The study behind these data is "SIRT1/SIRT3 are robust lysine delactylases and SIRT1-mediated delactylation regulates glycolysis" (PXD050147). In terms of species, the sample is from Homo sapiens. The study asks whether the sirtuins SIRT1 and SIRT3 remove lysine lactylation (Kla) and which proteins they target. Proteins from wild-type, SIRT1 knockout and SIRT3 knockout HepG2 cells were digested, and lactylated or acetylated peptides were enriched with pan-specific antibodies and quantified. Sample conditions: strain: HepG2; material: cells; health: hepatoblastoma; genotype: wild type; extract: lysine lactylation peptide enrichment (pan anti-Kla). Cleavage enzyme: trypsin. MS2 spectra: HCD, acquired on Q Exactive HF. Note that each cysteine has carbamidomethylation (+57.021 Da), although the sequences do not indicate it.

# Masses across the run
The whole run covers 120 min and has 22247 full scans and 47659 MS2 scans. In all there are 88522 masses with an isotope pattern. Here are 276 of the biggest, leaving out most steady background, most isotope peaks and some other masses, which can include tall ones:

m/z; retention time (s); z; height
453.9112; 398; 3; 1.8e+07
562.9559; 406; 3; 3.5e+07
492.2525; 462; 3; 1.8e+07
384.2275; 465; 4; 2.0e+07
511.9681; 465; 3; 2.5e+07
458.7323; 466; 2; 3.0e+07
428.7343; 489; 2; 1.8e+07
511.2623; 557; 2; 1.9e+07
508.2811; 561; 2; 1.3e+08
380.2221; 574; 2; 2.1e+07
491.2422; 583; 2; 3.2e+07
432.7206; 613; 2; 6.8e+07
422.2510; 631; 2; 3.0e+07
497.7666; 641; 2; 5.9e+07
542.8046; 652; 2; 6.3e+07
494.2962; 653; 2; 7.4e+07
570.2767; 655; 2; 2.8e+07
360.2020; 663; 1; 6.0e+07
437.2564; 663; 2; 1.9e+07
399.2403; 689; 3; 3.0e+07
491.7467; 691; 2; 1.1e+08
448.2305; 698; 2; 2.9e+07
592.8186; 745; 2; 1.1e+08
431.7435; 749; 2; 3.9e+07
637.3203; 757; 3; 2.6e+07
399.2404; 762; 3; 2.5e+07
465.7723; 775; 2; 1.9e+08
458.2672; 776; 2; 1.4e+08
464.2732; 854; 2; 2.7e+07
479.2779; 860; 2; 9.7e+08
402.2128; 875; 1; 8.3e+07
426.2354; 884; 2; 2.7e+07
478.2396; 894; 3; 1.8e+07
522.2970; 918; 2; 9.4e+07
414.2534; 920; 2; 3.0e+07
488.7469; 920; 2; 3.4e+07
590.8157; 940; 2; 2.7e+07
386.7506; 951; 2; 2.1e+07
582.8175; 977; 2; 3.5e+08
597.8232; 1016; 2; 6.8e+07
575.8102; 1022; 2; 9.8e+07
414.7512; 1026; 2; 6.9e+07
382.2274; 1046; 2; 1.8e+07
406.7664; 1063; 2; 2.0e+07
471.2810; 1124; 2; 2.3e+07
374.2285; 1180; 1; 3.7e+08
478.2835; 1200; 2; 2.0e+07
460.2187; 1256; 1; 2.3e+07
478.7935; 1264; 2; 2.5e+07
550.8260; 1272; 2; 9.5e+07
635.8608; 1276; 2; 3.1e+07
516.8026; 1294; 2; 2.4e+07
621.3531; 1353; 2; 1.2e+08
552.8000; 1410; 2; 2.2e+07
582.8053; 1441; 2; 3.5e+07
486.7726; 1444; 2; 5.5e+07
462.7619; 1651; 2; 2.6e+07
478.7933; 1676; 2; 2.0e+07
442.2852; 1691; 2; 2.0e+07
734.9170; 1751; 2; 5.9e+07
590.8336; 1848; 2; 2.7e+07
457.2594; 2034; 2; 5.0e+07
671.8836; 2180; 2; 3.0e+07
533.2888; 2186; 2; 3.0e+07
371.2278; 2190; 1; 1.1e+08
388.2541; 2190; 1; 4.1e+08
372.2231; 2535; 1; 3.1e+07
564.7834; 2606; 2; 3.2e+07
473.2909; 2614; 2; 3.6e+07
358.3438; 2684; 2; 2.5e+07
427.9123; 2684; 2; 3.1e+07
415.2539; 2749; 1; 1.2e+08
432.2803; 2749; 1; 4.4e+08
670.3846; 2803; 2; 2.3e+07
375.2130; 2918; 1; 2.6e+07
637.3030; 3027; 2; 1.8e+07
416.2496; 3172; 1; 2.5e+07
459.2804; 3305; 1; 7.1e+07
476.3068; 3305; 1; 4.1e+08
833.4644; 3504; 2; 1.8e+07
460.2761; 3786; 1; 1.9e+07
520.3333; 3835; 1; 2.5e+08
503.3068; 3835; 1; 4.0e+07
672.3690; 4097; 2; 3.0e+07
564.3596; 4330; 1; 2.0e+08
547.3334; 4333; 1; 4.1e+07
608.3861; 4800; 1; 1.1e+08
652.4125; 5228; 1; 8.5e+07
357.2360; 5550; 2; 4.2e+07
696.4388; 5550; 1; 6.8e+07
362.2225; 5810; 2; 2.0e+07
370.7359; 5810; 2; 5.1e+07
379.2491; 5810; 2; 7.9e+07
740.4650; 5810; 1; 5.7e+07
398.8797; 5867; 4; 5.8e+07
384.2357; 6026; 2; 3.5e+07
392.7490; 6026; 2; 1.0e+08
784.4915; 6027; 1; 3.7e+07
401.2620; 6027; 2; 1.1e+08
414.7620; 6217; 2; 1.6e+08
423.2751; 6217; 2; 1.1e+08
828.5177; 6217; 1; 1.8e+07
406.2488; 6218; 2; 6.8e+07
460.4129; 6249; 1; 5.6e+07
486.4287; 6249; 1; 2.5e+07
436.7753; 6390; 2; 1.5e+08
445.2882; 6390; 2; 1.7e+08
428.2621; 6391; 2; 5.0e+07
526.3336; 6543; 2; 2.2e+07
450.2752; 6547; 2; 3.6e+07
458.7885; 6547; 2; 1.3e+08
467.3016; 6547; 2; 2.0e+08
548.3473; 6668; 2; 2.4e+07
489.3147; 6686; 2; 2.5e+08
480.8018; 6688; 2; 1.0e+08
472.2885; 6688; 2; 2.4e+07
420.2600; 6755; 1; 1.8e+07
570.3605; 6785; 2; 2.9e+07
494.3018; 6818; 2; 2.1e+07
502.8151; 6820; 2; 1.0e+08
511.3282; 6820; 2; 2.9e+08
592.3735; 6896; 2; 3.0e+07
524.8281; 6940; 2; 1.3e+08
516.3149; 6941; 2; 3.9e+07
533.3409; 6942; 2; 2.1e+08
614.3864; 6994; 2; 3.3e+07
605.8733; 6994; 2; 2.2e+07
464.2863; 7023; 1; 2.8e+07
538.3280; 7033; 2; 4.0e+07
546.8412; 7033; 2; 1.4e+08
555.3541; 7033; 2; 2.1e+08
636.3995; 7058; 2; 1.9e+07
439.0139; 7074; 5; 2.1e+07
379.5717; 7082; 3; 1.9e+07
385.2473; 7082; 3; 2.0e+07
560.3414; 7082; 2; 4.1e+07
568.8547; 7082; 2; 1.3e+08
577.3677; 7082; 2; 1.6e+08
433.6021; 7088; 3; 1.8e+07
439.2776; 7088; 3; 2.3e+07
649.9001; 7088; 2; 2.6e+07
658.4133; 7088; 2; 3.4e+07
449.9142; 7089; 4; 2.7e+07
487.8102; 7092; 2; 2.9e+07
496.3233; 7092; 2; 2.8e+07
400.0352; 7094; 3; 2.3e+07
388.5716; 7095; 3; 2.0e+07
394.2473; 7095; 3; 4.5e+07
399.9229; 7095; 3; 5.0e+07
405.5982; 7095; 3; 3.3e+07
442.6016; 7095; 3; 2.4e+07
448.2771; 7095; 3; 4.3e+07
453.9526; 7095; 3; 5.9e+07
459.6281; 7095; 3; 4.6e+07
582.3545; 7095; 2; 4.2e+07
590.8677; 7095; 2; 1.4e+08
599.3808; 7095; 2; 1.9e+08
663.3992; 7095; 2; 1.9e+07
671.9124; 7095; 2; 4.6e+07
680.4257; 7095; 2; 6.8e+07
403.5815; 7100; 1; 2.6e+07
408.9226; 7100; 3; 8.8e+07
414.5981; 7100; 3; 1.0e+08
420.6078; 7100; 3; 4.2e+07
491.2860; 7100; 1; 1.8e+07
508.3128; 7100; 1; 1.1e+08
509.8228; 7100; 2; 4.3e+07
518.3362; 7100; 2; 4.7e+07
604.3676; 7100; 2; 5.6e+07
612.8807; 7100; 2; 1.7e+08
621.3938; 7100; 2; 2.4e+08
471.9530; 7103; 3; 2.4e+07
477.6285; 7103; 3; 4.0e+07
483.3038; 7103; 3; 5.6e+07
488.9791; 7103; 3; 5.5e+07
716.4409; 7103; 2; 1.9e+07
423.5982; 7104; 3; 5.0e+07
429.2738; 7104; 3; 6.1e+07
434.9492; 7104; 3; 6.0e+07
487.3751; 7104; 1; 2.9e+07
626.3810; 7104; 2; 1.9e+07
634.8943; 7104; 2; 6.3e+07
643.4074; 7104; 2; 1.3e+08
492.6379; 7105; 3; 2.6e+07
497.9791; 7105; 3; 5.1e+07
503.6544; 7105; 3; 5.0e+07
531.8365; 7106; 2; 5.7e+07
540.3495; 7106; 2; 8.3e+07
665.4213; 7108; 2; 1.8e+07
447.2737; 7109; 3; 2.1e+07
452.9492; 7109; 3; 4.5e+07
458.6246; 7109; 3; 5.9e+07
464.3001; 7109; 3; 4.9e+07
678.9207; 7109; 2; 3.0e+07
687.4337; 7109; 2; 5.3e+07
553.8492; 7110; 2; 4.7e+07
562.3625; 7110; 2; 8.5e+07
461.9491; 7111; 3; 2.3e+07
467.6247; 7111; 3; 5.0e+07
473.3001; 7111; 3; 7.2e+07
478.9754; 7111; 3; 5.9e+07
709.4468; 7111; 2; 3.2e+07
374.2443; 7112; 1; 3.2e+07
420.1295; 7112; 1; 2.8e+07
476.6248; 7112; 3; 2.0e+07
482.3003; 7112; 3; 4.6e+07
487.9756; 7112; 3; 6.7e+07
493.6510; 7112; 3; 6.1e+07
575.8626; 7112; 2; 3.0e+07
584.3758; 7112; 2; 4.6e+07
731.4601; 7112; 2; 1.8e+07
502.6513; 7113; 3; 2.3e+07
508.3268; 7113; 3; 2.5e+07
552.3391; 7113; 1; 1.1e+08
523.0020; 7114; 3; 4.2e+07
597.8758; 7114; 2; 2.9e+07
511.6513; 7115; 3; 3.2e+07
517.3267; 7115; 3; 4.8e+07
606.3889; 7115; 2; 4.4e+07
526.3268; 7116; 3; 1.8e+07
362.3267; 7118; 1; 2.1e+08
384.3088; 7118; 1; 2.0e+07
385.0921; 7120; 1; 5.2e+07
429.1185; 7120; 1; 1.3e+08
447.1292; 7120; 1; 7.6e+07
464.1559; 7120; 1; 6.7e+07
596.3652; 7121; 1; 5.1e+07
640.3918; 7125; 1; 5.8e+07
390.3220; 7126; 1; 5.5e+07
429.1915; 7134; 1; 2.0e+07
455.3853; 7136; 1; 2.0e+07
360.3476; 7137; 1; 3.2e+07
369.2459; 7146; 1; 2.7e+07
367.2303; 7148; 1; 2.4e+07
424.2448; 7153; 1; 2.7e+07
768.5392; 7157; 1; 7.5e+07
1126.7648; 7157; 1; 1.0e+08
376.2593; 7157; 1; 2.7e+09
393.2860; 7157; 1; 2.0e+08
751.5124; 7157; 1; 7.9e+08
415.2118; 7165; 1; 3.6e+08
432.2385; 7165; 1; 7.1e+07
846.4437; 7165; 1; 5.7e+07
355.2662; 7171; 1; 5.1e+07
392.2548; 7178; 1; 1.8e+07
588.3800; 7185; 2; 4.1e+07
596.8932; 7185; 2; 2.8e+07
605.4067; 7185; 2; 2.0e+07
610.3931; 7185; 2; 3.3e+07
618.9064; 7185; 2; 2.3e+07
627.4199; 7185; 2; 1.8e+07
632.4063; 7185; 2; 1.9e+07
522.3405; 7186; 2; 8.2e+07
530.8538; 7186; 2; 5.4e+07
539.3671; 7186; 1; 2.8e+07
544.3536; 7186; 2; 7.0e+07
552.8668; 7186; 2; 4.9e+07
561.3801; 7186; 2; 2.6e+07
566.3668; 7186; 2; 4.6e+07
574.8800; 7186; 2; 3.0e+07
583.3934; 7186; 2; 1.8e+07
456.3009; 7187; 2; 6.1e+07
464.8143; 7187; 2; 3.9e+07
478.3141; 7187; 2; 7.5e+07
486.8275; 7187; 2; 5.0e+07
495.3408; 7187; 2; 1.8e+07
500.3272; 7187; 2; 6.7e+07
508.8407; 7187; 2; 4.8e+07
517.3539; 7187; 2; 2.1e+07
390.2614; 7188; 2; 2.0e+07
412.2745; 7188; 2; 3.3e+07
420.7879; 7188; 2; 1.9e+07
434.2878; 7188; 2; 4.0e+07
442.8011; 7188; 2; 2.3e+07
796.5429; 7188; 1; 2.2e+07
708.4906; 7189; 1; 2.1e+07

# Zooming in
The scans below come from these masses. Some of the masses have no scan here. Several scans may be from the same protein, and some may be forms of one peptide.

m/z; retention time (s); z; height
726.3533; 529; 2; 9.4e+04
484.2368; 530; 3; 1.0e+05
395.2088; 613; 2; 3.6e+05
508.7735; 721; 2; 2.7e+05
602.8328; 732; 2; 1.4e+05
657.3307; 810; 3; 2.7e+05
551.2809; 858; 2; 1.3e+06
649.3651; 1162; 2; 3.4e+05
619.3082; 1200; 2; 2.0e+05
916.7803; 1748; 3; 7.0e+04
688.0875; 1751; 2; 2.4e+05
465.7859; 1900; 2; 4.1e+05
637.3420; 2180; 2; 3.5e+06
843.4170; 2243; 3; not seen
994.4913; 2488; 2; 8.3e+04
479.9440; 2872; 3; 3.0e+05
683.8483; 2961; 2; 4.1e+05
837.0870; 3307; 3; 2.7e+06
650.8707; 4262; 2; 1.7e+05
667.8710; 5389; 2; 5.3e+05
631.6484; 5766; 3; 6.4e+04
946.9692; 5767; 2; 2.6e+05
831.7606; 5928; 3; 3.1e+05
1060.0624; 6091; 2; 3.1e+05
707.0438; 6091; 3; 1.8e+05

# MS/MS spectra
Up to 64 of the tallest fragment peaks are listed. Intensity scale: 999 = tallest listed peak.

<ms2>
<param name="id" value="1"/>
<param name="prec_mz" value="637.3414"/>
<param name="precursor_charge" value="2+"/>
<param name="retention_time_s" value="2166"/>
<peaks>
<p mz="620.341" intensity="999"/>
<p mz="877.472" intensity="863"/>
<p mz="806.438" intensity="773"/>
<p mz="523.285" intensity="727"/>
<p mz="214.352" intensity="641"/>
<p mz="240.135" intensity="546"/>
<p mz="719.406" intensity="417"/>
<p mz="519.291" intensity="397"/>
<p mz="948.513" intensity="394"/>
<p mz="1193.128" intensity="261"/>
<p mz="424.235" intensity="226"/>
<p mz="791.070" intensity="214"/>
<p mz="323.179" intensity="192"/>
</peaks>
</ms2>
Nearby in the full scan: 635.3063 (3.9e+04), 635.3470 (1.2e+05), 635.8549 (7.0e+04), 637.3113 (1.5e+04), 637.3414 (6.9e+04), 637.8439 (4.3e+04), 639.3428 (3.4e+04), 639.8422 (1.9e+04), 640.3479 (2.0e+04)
Suggested sequence: LDPAASVTGSK[Lactyl]R [90%]
What each peak is: 519.29 = y4, 620.34 = y5, 719.41 = y6, 806.44 = y7, 877.47 = y8, 948.51 = y9, 523.29 = y10++, 240.14 = int. PAA

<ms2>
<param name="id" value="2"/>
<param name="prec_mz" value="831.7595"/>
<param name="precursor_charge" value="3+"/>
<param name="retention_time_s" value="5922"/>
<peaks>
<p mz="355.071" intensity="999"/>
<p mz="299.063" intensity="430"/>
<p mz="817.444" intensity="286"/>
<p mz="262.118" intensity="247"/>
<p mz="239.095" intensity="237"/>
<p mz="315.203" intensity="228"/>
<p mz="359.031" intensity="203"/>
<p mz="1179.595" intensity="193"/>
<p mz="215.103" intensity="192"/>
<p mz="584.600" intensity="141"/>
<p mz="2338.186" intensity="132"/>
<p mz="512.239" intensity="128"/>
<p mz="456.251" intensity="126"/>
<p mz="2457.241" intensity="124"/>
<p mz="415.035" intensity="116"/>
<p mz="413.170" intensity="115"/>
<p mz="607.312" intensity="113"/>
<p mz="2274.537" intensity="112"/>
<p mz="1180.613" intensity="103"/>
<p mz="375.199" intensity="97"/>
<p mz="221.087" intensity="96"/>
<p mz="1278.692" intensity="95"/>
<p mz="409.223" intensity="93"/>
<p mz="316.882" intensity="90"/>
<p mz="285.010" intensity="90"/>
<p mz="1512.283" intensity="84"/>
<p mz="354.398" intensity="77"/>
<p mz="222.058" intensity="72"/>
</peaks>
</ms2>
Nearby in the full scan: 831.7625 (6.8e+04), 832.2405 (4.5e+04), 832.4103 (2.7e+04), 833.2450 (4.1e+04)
Suggested sequence: DVESVQTPSK[Lactyl]AVGASFPLYEPAK as its M+1 isotope [40%]
What each peak is: 315.20 = y3, 607.31 = y5, 817.44 = y7, 409.22 = y7++, 1179.60 = y11, 1278.69 = y12, 215.10 = b2, 1180.61 = y22-NH3++, 413.17 = b4-H2O, 512.24 = b5-H2O

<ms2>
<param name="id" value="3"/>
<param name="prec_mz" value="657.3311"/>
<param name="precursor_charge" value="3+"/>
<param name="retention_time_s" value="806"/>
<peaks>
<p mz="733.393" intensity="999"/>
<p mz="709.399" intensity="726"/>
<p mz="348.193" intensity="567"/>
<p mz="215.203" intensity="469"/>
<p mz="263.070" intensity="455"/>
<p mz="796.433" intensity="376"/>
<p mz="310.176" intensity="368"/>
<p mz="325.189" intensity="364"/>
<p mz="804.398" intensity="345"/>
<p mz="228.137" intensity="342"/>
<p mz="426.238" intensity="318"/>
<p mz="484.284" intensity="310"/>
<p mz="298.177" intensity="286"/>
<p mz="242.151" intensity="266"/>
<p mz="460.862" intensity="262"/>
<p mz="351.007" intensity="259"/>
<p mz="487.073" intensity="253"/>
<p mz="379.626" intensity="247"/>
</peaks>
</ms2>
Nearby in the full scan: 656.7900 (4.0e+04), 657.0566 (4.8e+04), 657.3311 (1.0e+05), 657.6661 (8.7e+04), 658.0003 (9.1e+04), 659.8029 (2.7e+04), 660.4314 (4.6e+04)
Suggested sequence: TPVQYSQQQNSPQK[Lactyl]HK [35%]
What each peak is: 484.28 = y3, 709.40 = y5, 796.43 = y6, 298.18 = b3, 426.24 = b4, 804.40 = b7, 325.19 = int. PVQ

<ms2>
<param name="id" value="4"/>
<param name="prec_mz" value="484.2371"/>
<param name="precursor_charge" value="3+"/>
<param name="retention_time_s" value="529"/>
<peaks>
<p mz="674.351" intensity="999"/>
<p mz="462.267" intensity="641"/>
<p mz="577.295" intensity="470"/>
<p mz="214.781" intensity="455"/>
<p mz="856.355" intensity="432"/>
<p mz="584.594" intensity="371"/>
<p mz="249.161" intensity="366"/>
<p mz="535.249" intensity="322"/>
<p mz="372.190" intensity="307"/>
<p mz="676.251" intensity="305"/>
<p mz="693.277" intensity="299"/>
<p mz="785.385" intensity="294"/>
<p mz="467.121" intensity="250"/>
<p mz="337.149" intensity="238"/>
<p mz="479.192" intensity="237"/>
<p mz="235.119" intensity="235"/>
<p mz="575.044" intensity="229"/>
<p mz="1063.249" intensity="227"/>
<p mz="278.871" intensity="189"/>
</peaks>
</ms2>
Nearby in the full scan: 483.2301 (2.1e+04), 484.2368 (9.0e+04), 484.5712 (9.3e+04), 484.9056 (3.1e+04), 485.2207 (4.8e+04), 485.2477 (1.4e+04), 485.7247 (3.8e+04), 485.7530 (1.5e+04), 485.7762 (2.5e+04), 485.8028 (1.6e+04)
Suggested sequence: KADGYNQPDSK[Lactyl]R [40%]
What each peak is: 462.27 = y3, 577.30 = y4, 674.35 = y5, 372.19 = b4, 535.25 = b5, 785.39 = y6-NH3

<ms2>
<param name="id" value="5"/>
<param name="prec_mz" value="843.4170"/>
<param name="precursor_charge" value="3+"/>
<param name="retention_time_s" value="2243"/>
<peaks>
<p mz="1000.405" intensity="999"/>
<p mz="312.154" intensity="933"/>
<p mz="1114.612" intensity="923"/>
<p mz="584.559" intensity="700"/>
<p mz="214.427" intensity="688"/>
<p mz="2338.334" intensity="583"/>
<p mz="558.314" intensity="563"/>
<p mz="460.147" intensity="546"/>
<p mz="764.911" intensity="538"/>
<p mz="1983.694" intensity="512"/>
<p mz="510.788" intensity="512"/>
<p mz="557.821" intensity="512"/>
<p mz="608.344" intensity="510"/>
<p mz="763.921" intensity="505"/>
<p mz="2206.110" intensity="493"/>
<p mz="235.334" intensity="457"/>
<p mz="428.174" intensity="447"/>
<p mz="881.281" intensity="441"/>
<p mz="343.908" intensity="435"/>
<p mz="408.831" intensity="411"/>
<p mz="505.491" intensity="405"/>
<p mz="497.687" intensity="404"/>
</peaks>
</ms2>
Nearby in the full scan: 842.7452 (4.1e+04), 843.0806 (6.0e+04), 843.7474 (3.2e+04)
Suggested sequence: IPCDSPQSDPVDTPTSTK[Lactyl]QRPK as its M+2 isotope [25%]; else IPCDSPQSDPVDTPTSTKQRPK[Lactyl] as its M+2 isotope [10%]
Positional isomers that this scan does not fully resolve.
What each peak is, taking the likeliest candidate: 557.82 = y9++, 608.34 = y10++, 763.92 = y13++, 1000.41 = b9

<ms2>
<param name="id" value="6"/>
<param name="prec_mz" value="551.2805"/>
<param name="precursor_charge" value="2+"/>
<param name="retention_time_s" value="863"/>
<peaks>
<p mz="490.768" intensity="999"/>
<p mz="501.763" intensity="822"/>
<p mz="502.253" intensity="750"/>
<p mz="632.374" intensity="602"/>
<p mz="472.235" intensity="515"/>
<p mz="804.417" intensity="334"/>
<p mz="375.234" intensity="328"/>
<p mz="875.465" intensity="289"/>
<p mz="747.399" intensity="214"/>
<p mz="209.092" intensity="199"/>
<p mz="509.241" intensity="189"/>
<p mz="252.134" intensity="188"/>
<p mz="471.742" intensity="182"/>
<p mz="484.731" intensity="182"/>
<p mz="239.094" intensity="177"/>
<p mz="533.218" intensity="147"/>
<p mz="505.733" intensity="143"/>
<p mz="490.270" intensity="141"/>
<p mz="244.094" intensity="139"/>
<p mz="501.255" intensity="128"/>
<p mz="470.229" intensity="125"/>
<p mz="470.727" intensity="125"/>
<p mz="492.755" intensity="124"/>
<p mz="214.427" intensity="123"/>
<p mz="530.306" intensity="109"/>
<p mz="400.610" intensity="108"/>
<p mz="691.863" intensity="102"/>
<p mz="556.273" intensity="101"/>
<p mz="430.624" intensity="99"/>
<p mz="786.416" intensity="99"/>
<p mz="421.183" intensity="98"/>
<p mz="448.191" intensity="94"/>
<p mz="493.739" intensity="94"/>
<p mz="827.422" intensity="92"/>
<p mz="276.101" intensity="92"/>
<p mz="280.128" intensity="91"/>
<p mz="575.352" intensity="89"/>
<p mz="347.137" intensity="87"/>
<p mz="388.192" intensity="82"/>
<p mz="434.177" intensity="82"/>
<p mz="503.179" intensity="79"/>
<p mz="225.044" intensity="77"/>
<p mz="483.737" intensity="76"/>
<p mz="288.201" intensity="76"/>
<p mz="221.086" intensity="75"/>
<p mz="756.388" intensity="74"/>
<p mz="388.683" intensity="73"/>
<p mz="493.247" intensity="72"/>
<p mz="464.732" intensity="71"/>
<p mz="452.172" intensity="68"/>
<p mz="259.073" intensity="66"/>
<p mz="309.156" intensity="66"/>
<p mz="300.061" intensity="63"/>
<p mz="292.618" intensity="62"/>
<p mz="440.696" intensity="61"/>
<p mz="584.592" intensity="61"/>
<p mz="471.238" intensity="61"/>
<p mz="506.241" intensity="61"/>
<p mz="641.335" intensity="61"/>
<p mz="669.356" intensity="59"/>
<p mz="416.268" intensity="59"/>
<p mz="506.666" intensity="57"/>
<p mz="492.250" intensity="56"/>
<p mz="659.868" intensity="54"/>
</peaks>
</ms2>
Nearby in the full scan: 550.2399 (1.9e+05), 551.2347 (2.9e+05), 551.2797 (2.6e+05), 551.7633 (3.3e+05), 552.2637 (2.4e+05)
Suggested sequence: EPAGDGK[Lactyl]SIR [75%]
What each peak is: 288.20 = y2, 375.23 = y3, 575.35 = y4, 632.37 = y5, 747.40 = y6, 804.42 = y7, 875.47 = y8, 786.42 = y7-H2O, 209.09 = b2-H2O, 280.13 = b3-H2O, 452.17 = b5-H2O, 244.09 = int. AGD

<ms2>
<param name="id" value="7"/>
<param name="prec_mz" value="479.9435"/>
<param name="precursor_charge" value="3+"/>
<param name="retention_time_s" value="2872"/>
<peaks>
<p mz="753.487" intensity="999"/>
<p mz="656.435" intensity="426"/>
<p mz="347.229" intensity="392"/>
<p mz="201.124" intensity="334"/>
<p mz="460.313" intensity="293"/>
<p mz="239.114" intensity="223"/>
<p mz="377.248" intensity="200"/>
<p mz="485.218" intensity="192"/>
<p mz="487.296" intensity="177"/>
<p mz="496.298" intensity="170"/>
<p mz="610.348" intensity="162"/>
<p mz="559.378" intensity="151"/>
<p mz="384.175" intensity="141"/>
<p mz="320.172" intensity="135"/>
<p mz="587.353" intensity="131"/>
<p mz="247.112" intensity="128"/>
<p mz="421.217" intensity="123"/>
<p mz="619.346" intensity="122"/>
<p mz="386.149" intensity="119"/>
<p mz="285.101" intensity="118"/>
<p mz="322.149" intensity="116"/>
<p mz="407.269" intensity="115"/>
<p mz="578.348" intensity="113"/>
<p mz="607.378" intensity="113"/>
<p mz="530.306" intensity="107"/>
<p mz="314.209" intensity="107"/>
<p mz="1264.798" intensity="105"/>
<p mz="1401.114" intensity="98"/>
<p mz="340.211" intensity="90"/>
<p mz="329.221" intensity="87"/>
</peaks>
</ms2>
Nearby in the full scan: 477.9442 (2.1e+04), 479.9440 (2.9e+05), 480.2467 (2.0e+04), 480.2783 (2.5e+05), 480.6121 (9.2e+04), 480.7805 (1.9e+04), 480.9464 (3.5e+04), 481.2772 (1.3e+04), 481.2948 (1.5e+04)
Suggested sequence: SLVM[Oxidation]HTPPVLK[Lactyl]K [75%]; else SLVM[Oxidation]HTPPVLKK[Lactyl] [10%]
Positional isomers that this scan does not fully resolve.
What each peak is, taking the likeliest candidate: 347.23 = y2, 460.31 = y3, 559.38 = y4, 656.44 = y5, 753.49 = y6, 377.25 = y6++, 496.30 = y8++, 619.35 = y10++, 201.12 = b2, 329.22 = y2-H2O, 487.30 = y8-H2O++, 587.35 = y10-CH4SO++, 610.35 = y10-H2O++, 239.11 = int. HT, 247.11 = int. VM[Oxidation], 285.10 = int. M[Oxidation]H, 314.21 = int. LK[Lactyl], 386.15 = int. M[Oxidation]HT, 485.22 = int. VM[Oxidation]HT, 607.38 = int. PPVLK[Lactyl]

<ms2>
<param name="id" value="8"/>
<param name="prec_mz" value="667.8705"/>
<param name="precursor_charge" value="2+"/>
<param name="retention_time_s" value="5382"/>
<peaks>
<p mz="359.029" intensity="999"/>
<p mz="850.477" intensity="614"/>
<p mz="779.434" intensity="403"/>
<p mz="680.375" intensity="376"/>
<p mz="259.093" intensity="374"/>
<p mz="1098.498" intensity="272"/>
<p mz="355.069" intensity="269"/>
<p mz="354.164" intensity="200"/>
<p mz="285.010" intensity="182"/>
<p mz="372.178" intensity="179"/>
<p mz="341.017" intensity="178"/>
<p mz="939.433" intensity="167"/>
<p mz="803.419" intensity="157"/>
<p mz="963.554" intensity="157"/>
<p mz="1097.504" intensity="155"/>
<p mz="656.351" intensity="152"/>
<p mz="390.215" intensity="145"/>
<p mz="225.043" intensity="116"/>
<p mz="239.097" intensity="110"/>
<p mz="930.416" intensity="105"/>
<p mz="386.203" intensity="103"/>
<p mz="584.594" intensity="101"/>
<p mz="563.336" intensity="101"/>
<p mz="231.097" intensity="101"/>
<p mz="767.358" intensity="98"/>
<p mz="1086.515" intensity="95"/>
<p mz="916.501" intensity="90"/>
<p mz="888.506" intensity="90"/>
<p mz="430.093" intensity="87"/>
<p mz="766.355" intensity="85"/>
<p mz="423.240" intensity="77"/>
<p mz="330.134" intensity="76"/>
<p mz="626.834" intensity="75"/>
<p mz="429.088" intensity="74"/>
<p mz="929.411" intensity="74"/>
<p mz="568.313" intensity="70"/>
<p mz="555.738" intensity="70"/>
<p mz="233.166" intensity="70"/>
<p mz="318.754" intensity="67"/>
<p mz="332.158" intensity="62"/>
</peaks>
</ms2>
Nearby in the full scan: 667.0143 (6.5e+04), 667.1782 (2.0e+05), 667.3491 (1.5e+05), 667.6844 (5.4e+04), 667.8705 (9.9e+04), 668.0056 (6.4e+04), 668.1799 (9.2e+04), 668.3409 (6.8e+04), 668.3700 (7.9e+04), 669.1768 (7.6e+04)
Suggested sequence: EELLAVGK[Lactyl]FTR [75%]
What each peak is: 423.24 = y3, 680.38 = y5, 779.43 = y6, 850.48 = y7, 963.55 = y8, 259.09 = b2, 372.18 = b3, 354.16 = b3-H2O, 231.10 = a2

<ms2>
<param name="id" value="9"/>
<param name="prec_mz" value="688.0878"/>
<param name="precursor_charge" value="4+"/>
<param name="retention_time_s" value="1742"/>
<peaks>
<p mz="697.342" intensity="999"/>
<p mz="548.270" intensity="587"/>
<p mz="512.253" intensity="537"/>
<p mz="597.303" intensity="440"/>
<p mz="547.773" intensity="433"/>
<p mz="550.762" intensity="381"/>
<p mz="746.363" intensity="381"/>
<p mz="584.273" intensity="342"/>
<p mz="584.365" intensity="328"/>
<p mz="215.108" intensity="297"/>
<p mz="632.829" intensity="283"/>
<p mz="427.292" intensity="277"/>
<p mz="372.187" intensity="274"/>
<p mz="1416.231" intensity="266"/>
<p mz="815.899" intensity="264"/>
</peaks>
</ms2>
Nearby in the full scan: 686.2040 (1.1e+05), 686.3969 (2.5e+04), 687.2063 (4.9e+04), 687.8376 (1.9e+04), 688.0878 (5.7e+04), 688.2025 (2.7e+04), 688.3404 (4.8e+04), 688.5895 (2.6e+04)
Suggested sequence: SRPK[Lactyl]SGGSGHAVAEPASPEQELDQNK as its M+1 isotope [40%]
What each peak is: 746.36 = y6, 550.76 = y9++, 512.25 = b10++, 547.77 = b11++, 597.30 = b12++, 632.83 = b13++, 697.34 = b14++, 372.19 = y3-NH3, 815.90 = b17-H2O++, 548.27 = b11++ iso1

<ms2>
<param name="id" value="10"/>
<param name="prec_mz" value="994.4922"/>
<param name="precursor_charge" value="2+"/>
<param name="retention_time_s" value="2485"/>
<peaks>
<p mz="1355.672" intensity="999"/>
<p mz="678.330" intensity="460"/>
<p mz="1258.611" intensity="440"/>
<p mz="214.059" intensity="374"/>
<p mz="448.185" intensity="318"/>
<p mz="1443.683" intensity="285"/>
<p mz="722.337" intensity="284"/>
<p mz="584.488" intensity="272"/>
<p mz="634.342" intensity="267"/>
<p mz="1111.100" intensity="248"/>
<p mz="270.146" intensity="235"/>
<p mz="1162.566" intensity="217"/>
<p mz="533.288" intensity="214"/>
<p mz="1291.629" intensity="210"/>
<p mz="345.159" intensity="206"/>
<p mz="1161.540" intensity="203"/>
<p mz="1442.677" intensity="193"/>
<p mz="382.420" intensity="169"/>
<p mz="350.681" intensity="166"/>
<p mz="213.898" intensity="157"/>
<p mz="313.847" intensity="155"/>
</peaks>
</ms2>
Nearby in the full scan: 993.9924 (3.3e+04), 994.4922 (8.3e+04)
Suggested sequence: IACK[Lactyl]SPPPESVDTPTSTK as its M+1 isotope [40%]
What each peak is: 533.29 = y5, 634.34 = y6, 1258.61 = y12, 1355.67 = y13, 678.33 = y13++, 1442.68 = y14, 345.16 = b3, 448.19 = int. CK[Lactyl]S, 1443.68 = y14 iso1

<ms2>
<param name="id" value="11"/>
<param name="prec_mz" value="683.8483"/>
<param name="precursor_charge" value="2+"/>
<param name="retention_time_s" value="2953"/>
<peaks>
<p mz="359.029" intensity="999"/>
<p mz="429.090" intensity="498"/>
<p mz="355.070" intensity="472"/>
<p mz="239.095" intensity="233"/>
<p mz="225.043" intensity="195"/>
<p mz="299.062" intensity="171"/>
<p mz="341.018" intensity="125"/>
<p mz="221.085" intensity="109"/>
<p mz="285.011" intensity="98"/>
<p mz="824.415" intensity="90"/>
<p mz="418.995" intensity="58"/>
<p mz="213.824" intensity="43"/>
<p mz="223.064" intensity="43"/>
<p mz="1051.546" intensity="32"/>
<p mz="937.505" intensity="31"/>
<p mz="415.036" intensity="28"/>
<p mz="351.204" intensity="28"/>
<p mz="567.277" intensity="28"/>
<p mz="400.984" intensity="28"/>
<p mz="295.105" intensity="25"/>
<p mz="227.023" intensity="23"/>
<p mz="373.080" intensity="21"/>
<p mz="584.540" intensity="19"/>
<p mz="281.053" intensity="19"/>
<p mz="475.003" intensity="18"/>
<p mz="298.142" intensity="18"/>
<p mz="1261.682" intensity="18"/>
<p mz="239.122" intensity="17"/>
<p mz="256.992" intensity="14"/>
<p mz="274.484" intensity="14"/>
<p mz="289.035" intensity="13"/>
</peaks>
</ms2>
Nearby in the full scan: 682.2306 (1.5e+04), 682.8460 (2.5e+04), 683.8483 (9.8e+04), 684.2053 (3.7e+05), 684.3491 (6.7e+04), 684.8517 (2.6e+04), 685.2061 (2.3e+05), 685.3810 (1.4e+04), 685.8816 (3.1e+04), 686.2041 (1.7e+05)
Suggested sequence: ESVNLGK[Lactyl]SEGFK [35%]
What each peak is: 351.20 = y3, 567.28 = y5, 824.42 = y7, 937.51 = y8, 1051.55 = y9, 298.14 = b3-H2O

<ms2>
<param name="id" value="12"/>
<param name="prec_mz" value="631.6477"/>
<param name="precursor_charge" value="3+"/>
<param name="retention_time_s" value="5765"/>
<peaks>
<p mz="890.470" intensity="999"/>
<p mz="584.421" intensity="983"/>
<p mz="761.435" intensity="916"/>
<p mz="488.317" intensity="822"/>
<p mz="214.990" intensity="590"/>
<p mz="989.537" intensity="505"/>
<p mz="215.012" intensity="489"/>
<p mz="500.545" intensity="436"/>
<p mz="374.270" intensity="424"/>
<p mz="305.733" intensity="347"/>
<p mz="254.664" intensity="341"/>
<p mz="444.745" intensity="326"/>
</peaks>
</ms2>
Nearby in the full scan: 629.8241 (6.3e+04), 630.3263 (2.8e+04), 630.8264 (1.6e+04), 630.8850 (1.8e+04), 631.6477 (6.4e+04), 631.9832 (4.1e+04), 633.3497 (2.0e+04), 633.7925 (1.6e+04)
Suggested sequence: SEETNTEIVECILK[Lactyl]R [40%]
What each peak is: 488.32 = y3, 761.44 = y5, 890.47 = y6, 989.54 = y7

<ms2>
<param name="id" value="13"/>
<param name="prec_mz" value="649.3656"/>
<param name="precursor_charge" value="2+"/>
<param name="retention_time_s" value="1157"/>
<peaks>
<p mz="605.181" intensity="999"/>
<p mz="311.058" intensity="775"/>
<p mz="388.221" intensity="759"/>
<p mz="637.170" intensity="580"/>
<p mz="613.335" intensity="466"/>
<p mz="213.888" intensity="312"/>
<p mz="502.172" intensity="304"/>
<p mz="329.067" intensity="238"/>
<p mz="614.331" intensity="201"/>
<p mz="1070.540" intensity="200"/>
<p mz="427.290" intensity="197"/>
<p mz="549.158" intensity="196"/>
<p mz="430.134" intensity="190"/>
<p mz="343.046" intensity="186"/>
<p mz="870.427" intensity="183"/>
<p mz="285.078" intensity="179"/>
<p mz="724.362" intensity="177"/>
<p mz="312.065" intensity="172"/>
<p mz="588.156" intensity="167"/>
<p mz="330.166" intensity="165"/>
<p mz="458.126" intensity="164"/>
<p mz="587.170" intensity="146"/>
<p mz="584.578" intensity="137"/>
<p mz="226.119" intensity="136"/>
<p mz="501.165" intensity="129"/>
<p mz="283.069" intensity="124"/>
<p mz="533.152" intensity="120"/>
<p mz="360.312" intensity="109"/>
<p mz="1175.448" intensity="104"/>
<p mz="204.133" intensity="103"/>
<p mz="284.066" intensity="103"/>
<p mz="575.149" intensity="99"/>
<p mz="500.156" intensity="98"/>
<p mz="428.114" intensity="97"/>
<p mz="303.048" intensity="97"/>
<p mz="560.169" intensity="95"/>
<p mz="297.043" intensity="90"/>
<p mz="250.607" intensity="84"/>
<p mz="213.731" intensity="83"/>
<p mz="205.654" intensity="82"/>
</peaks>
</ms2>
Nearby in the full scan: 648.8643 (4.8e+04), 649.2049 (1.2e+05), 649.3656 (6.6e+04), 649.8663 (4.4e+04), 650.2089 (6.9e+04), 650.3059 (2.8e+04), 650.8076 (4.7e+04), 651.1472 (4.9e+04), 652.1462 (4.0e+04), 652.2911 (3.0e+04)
Suggested sequence: IIK[Lactyl]EQPQPSGK as its M+1 isotope [90%]
What each peak is: 204.13 = y2, 388.22 = y4, 613.34 = y6, 870.43 = y8, 1070.54 = y9, 427.29 = b3, 724.36 = y7-NH3

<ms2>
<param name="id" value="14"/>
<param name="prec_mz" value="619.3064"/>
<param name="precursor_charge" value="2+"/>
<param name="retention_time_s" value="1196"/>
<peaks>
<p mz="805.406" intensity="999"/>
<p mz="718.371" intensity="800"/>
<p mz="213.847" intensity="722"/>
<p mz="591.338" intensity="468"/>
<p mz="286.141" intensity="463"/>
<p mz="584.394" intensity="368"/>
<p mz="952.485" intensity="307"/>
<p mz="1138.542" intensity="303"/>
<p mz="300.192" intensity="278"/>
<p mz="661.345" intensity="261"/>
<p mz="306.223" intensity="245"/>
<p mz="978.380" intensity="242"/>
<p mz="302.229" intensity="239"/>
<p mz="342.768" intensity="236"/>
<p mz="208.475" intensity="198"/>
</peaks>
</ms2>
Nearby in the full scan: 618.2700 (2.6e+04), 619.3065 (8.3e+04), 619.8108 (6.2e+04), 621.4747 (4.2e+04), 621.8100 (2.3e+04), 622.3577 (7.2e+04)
Suggested sequence: VGEFSGANK[Lactyl]EK [65%]; else VGEFSGANKEK[Lactyl] [5%]
Positional isomers that this scan does not fully resolve.
What each peak is, taking the likeliest candidate: 661.35 = y5, 718.37 = y6, 805.41 = y7, 952.49 = y8, 1138.54 = y10, 286.14 = b3

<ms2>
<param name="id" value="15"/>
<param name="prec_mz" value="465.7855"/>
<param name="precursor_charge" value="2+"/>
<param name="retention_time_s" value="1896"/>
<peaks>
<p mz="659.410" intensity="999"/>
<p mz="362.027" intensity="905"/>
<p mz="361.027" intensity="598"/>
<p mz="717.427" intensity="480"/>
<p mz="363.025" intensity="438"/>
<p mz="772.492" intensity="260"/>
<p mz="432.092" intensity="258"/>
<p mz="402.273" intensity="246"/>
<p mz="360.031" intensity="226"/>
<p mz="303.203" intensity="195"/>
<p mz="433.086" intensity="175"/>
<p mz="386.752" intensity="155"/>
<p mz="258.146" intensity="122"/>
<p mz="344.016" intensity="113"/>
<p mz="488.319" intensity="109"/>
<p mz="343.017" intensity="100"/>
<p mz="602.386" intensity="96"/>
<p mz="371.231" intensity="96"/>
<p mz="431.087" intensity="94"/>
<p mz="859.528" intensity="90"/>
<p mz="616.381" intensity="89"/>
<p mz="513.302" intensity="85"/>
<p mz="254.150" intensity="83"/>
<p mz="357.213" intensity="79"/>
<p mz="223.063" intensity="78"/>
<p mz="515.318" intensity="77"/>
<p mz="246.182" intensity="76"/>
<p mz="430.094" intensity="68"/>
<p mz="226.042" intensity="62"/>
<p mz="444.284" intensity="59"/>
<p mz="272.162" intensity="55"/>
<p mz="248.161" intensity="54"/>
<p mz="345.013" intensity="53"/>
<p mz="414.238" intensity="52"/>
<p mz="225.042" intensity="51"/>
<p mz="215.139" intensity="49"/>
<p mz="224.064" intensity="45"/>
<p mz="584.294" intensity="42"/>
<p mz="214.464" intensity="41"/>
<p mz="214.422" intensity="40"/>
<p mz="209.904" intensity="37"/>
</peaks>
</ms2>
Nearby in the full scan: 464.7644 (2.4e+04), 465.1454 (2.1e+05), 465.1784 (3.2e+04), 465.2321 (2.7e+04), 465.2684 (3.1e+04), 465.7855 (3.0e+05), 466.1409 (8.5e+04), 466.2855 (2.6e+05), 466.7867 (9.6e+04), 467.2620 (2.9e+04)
Suggested sequence: ASLGK[Lactyl]VGVK [75%]
What each peak is: 246.18 = y2, 303.20 = y3, 402.27 = y4, 602.39 = y5, 659.41 = y6, 772.49 = y7, 386.75 = y7++, 859.53 = y8, 272.16 = b3, 254.15 = b3-H2O, 258.15 = int. SLG, 357.21 = int. GK[Lactyl]V, 371.23 = int. LGK[Lactyl], 414.24 = int. GK[Lactyl]VG

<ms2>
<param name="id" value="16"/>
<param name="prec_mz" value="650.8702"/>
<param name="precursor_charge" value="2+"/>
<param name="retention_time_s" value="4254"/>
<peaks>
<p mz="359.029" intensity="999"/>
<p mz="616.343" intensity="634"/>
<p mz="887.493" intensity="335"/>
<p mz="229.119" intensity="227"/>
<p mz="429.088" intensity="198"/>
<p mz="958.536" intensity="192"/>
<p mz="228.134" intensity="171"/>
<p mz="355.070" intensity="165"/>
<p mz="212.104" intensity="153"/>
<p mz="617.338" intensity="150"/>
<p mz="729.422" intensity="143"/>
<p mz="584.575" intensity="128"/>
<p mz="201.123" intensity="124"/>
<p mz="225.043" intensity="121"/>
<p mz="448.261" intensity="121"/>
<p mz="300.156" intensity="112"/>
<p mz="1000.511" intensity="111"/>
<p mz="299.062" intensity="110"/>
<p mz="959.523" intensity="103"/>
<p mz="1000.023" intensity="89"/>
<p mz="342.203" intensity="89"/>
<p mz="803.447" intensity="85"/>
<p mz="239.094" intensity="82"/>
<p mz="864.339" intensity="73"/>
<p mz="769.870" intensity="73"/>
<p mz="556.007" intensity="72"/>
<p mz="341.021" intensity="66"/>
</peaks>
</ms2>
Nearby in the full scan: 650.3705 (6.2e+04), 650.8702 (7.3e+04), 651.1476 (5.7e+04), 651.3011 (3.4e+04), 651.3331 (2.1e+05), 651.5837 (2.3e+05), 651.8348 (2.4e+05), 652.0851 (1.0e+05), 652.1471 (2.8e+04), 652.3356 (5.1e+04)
Suggested sequence: LDLAGTLPGSK[Lactyl]R as its M+1 isotope [40%]
What each peak is: 616.34 = y5, 729.42 = y6, 887.49 = y8, 958.54 = y9, 229.12 = b2, 342.20 = b3, 201.12 = a2, 300.16 = int. DLA

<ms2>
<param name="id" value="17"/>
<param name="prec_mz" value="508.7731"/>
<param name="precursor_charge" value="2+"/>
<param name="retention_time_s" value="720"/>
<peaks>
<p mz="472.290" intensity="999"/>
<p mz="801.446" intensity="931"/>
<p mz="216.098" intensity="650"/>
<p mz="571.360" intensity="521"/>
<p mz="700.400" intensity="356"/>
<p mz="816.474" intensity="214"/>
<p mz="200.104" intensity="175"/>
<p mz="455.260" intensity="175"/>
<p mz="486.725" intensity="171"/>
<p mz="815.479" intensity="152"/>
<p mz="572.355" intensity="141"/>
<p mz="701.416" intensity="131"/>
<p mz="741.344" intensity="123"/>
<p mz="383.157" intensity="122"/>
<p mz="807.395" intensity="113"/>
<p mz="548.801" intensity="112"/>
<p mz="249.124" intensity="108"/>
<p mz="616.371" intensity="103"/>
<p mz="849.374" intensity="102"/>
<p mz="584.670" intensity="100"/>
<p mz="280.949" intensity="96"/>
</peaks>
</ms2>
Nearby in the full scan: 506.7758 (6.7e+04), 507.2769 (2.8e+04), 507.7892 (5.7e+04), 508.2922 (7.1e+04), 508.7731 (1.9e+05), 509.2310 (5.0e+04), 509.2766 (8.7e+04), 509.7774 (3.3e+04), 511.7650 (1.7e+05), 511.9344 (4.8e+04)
Suggested sequence: SQTEVPK[Lactyl]R [75%]
What each peak is: 472.29 = y3, 571.36 = y4, 700.40 = y5, 801.45 = y6, 216.10 = b2, 455.26 = y3-NH3

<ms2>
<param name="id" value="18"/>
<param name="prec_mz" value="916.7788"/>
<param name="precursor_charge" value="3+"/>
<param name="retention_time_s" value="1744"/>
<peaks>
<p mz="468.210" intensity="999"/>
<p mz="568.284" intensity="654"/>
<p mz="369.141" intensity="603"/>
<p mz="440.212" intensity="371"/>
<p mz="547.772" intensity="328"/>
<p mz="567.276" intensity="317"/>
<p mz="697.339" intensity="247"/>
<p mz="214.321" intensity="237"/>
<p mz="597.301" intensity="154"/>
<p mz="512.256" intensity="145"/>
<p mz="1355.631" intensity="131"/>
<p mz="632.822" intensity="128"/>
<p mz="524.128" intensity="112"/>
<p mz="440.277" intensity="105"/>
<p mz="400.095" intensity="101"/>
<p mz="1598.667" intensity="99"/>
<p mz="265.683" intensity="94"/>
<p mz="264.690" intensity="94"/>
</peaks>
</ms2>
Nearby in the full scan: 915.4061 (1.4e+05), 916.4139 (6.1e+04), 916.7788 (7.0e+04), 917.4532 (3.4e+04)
Suggested sequence: SRPK[Lactyl]SGGSGHAVAEPASPEQELDQNK [30%]
What each peak is: 1355.63 = y12, 512.26 = b10++, 547.77 = b11++, 597.30 = b12++, 632.82 = b13++, 697.34 = b14++

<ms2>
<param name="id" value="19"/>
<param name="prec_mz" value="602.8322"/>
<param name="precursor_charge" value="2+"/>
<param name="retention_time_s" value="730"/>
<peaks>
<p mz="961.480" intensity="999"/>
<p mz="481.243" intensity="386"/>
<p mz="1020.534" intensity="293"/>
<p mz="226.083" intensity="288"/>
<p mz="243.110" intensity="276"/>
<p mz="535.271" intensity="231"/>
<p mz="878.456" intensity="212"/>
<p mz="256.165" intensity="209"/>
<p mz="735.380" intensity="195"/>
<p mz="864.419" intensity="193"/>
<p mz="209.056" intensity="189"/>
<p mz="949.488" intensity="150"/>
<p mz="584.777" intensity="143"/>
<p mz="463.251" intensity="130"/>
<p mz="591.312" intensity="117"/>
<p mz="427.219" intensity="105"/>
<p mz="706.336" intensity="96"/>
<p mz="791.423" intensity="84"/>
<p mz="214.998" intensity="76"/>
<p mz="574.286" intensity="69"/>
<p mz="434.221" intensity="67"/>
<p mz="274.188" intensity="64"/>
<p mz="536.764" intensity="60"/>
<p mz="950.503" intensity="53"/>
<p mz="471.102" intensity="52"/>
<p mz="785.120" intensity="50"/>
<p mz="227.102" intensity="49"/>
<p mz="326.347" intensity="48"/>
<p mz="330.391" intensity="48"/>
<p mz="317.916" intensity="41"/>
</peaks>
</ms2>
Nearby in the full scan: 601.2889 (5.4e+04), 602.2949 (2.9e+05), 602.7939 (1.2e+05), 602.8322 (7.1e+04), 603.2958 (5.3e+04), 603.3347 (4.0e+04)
Suggested sequence: ALAASK[Lactyl]QGSATK [90%]
What each peak is: 463.25 = y5, 591.31 = y6, 791.42 = y7, 878.46 = y8, 949.49 = y9, 1020.53 = y10, 256.17 = b3, 574.29 = y6-NH3

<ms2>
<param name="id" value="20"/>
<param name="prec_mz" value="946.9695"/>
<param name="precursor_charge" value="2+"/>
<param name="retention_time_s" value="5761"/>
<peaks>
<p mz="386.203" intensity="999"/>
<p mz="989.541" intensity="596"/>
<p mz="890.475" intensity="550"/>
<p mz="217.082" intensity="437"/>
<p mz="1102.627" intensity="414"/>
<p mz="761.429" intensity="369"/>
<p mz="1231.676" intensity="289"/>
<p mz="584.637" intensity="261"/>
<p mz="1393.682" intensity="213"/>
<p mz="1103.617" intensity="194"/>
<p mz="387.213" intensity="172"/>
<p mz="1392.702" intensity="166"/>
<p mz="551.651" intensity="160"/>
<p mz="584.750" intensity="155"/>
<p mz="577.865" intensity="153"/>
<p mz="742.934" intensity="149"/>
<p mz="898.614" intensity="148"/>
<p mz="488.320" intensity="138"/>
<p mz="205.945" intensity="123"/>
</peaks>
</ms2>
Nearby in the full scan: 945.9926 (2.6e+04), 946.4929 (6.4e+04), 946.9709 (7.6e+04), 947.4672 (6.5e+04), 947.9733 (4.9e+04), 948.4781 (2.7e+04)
Suggested sequence: SEETNTEIVECILK[Lactyl]R [90%]
What each peak is: 488.32 = y3, 761.43 = y5, 890.48 = y6, 989.54 = y7, 1102.63 = y8, 1231.68 = y9, 217.08 = b2

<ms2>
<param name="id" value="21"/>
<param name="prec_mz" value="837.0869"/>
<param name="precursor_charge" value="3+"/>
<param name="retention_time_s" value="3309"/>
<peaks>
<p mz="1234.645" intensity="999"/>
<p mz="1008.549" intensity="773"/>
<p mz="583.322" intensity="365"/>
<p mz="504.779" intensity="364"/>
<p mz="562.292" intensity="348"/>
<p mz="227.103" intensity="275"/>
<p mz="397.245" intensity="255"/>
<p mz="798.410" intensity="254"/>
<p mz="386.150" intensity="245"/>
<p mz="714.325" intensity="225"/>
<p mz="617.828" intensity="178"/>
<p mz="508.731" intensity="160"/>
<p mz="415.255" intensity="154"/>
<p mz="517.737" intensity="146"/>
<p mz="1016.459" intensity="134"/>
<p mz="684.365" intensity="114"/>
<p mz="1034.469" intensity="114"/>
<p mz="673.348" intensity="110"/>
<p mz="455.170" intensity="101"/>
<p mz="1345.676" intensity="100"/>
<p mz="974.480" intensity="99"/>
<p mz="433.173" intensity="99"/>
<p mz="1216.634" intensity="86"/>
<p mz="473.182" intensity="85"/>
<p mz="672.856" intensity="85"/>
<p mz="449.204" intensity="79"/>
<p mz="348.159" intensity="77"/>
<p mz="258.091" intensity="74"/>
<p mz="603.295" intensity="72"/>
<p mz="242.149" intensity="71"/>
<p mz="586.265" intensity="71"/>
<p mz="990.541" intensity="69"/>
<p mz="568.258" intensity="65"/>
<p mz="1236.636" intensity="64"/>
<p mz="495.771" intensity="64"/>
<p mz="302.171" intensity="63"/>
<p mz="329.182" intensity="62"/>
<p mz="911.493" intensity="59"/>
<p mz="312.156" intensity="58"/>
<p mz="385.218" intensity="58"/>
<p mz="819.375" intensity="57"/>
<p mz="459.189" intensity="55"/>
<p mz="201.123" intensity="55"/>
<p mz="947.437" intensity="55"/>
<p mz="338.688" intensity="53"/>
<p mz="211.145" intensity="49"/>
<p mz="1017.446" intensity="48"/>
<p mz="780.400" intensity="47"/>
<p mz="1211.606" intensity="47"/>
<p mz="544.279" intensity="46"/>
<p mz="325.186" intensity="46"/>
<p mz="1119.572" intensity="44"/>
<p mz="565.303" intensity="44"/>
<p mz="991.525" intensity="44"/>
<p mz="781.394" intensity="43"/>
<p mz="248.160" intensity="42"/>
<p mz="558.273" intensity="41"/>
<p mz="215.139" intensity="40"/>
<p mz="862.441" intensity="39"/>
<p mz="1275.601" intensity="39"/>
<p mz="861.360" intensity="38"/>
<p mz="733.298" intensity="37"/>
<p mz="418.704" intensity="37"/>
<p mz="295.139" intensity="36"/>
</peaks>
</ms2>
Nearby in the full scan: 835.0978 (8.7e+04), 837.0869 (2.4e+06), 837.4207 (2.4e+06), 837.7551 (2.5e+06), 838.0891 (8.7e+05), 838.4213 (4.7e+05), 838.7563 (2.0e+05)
Suggested sequence: ITK[Lactyl]M[Oxidation]PCQSLQPEPINTPTHTK [90%]
What each peak is: 248.16 = y2, 385.22 = y3, 583.32 = y5, 684.37 = y6, 798.41 = y7, 911.49 = y8, 1008.55 = y9, 504.78 = y9++, 1234.65 = y11, 617.83 = y11++, 974.48 = y17++, 215.14 = b2, 415.26 = b3, 562.29 = b4, 819.38 = b6, 947.44 = b7, 1034.47 = b8, 517.74 = b8++, 1275.60 = b10, 565.30 = y5-H2O, 780.40 = y7-H2O, 781.39 = y7-NH3, 990.54 = y9-H2O, 991.53 = y9-NH3, 495.77 = y9-H2O++, 1119.57 = y10-H2O, 1216.63 = y11-H2O, 1345.68 = y12-NH3, 672.86 = y12-H2O++, 673.35 = y12-NH3++, 397.25 = b3-H2O, 544.28 = b4-H2O, 1016.46 = b8-H2O, 1017.45 = b8-NH3, 508.73 = b8-H2O++, 1211.61 = b10-CH4SO, 201.12 = int. SL, 211.15 = int. PI, 227.10 = int. PE, 242.15 = int. LQ, 258.09 = int. PC, 302.17 = int. TK[Lactyl], 325.19 = int. PIN, 329.18 = int. QSL, 348.16 = int. K[Lactyl]M[Oxidation], 386.15 = int. PCQ, 449.20 = int. TK[Lactyl]M[Oxidation], 473.18 = int. PCQS, 586.27 = int. PCQSL, 714.33 = int. PCQSLQ

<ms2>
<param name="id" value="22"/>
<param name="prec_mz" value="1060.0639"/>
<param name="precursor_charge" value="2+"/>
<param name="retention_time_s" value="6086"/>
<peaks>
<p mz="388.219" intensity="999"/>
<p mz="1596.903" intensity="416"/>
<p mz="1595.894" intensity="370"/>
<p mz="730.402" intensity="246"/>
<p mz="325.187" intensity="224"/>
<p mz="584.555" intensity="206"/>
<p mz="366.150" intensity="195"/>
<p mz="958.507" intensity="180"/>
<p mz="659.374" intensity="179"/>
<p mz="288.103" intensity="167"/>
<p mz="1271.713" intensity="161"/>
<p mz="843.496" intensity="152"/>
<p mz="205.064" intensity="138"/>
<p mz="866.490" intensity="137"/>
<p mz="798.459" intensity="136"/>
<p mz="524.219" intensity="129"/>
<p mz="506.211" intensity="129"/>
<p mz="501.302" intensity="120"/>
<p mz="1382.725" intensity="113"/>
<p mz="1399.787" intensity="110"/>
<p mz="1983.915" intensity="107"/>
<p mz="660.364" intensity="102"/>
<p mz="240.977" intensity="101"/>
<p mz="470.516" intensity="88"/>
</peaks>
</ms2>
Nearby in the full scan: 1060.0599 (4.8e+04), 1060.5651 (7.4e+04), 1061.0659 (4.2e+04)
Suggested sequence: AFM[Oxidation]GTPVQK[Lactyl]LDLAGTLPGSK [90%]
What each peak is: 388.22 = y4, 501.30 = y5, 659.37 = y7, 730.40 = y8, 843.50 = y9, 958.51 = y10, 1271.71 = y12, 1399.79 = y13, 1595.89 = y15, 798.46 = y15++, 366.15 = b3, 524.22 = b5, 506.21 = b5-H2O, 205.06 = int. M[Oxidation]G, 325.19 = int. PVQ, 1596.90 = y15 iso1

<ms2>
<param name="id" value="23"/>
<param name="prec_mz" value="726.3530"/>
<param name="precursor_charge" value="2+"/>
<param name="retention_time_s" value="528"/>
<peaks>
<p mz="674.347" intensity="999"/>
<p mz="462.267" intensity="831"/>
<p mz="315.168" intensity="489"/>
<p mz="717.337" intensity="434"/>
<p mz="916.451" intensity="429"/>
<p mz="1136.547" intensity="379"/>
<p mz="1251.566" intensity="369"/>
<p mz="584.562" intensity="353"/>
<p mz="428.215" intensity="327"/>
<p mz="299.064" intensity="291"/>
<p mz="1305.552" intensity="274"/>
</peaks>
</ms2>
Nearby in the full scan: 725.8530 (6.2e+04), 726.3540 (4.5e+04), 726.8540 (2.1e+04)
Suggested sequence: KADGYNQPDSK[Lactyl]R as its M+1 isotope [40%]
What each peak is: 462.27 = y3, 674.35 = y5, 916.45 = y7, 1136.55 = y9, 1251.57 = y10, 315.17 = b3, 717.34 = precursor-NH3++

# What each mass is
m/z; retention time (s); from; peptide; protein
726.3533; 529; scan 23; KADGYNQPDSK[Lactyl]R as its M+1 isotope (only a guess); SYNCRIP (or a close relative), if the peptide is right
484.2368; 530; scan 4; KADGYNQPDSK[Lactyl]R (only a guess); SYNCRIP (or a close relative), if the peptide is right
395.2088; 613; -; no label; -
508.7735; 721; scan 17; SQTEVPK[Lactyl]R (uncertain); MKI67, if the peptide is right
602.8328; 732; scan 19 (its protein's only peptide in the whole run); ALAASK[Lactyl]QGSATK; MAMLD1 (rests on one peptide)
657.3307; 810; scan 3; TPVQYSQQQNSPQK[Lactyl]HK (only a guess); MKI67, if the peptide is right
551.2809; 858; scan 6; EPAGDGK[Lactyl]SIR (uncertain); MKI67, if the peptide is right
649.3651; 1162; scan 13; IIK[Lactyl]EQPQPSGK as its M+1 isotope; MKI67
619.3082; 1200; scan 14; VGEFSGANK[Lactyl]EK (uncertain); TXN, if the peptide is right
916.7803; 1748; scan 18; SRPK[Lactyl]SGGSGHAVAEPASPEQELDQNK (only a guess); MKI67, if the peptide is right
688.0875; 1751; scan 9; SRPK[Lactyl]SGGSGHAVAEPASPEQELDQNK as its M+1 isotope (only a guess); MKI67, if the peptide is right
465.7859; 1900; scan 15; ASLGK[Lactyl]VGVK (uncertain); MKI67, if the peptide is right
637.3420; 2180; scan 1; LDPAASVTGSK[Lactyl]R; MKI67
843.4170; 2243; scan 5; IPCDSPQSDPVDTPTSTK[Lactyl]QRPK as its M+2 isotope (only a guess); MKI67, if the peptide is right
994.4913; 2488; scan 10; IACK[Lactyl]SPPPESVDTPTSTK as its M+1 isotope (only a guess); MKI67, if the peptide is right
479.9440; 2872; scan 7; SLVM[Oxidation]HTPPVLK[Lactyl]K (site uncertain); MKI67
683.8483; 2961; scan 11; ESVNLGK[Lactyl]SEGFK (only a guess); MKI67, if the peptide is right
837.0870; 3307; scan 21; ITK[Lactyl]M[Oxidation]PCQSLQPEPINTPTHTK; MKI67
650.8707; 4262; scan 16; LDLAGTLPGSK[Lactyl]R as its M+1 isotope (only a guess); MKI67, if the peptide is right
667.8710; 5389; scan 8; EELLAVGK[Lactyl]FTR (uncertain); MKI67, if the peptide is right
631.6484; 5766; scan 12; SEETNTEIVECILK[Lactyl]R (only a guess); MKI67, if the peptide is right
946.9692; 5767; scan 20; SEETNTEIVECILK[Lactyl]R; MKI67
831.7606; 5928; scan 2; DVESVQTPSK[Lactyl]AVGASFPLYEPAK as its M+1 isotope (only a guess); MKI67, if the peptide is right
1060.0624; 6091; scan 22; AFM[Oxidation]GTPVQK[Lactyl]LDLAGTLPGSK; MKI67
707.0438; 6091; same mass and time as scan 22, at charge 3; AFM[Oxidation]GTPVQK[Lactyl]LDLAGTLPGSK; MKI67

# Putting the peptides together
- Scans 1, 7, 13, 20, 21 and 22: 6 peptides of Proliferation marker protein Ki-67 (MKI67, P46013). These scans cover residues 538-560, 893-907, 1002-1022, 1189-1208 and 1442-1453 of its 3256 residues. Scans 2, 3, 5, 6, 8, 9, 10, 11, 12, 15, 16, 17 and 18 may belong here too.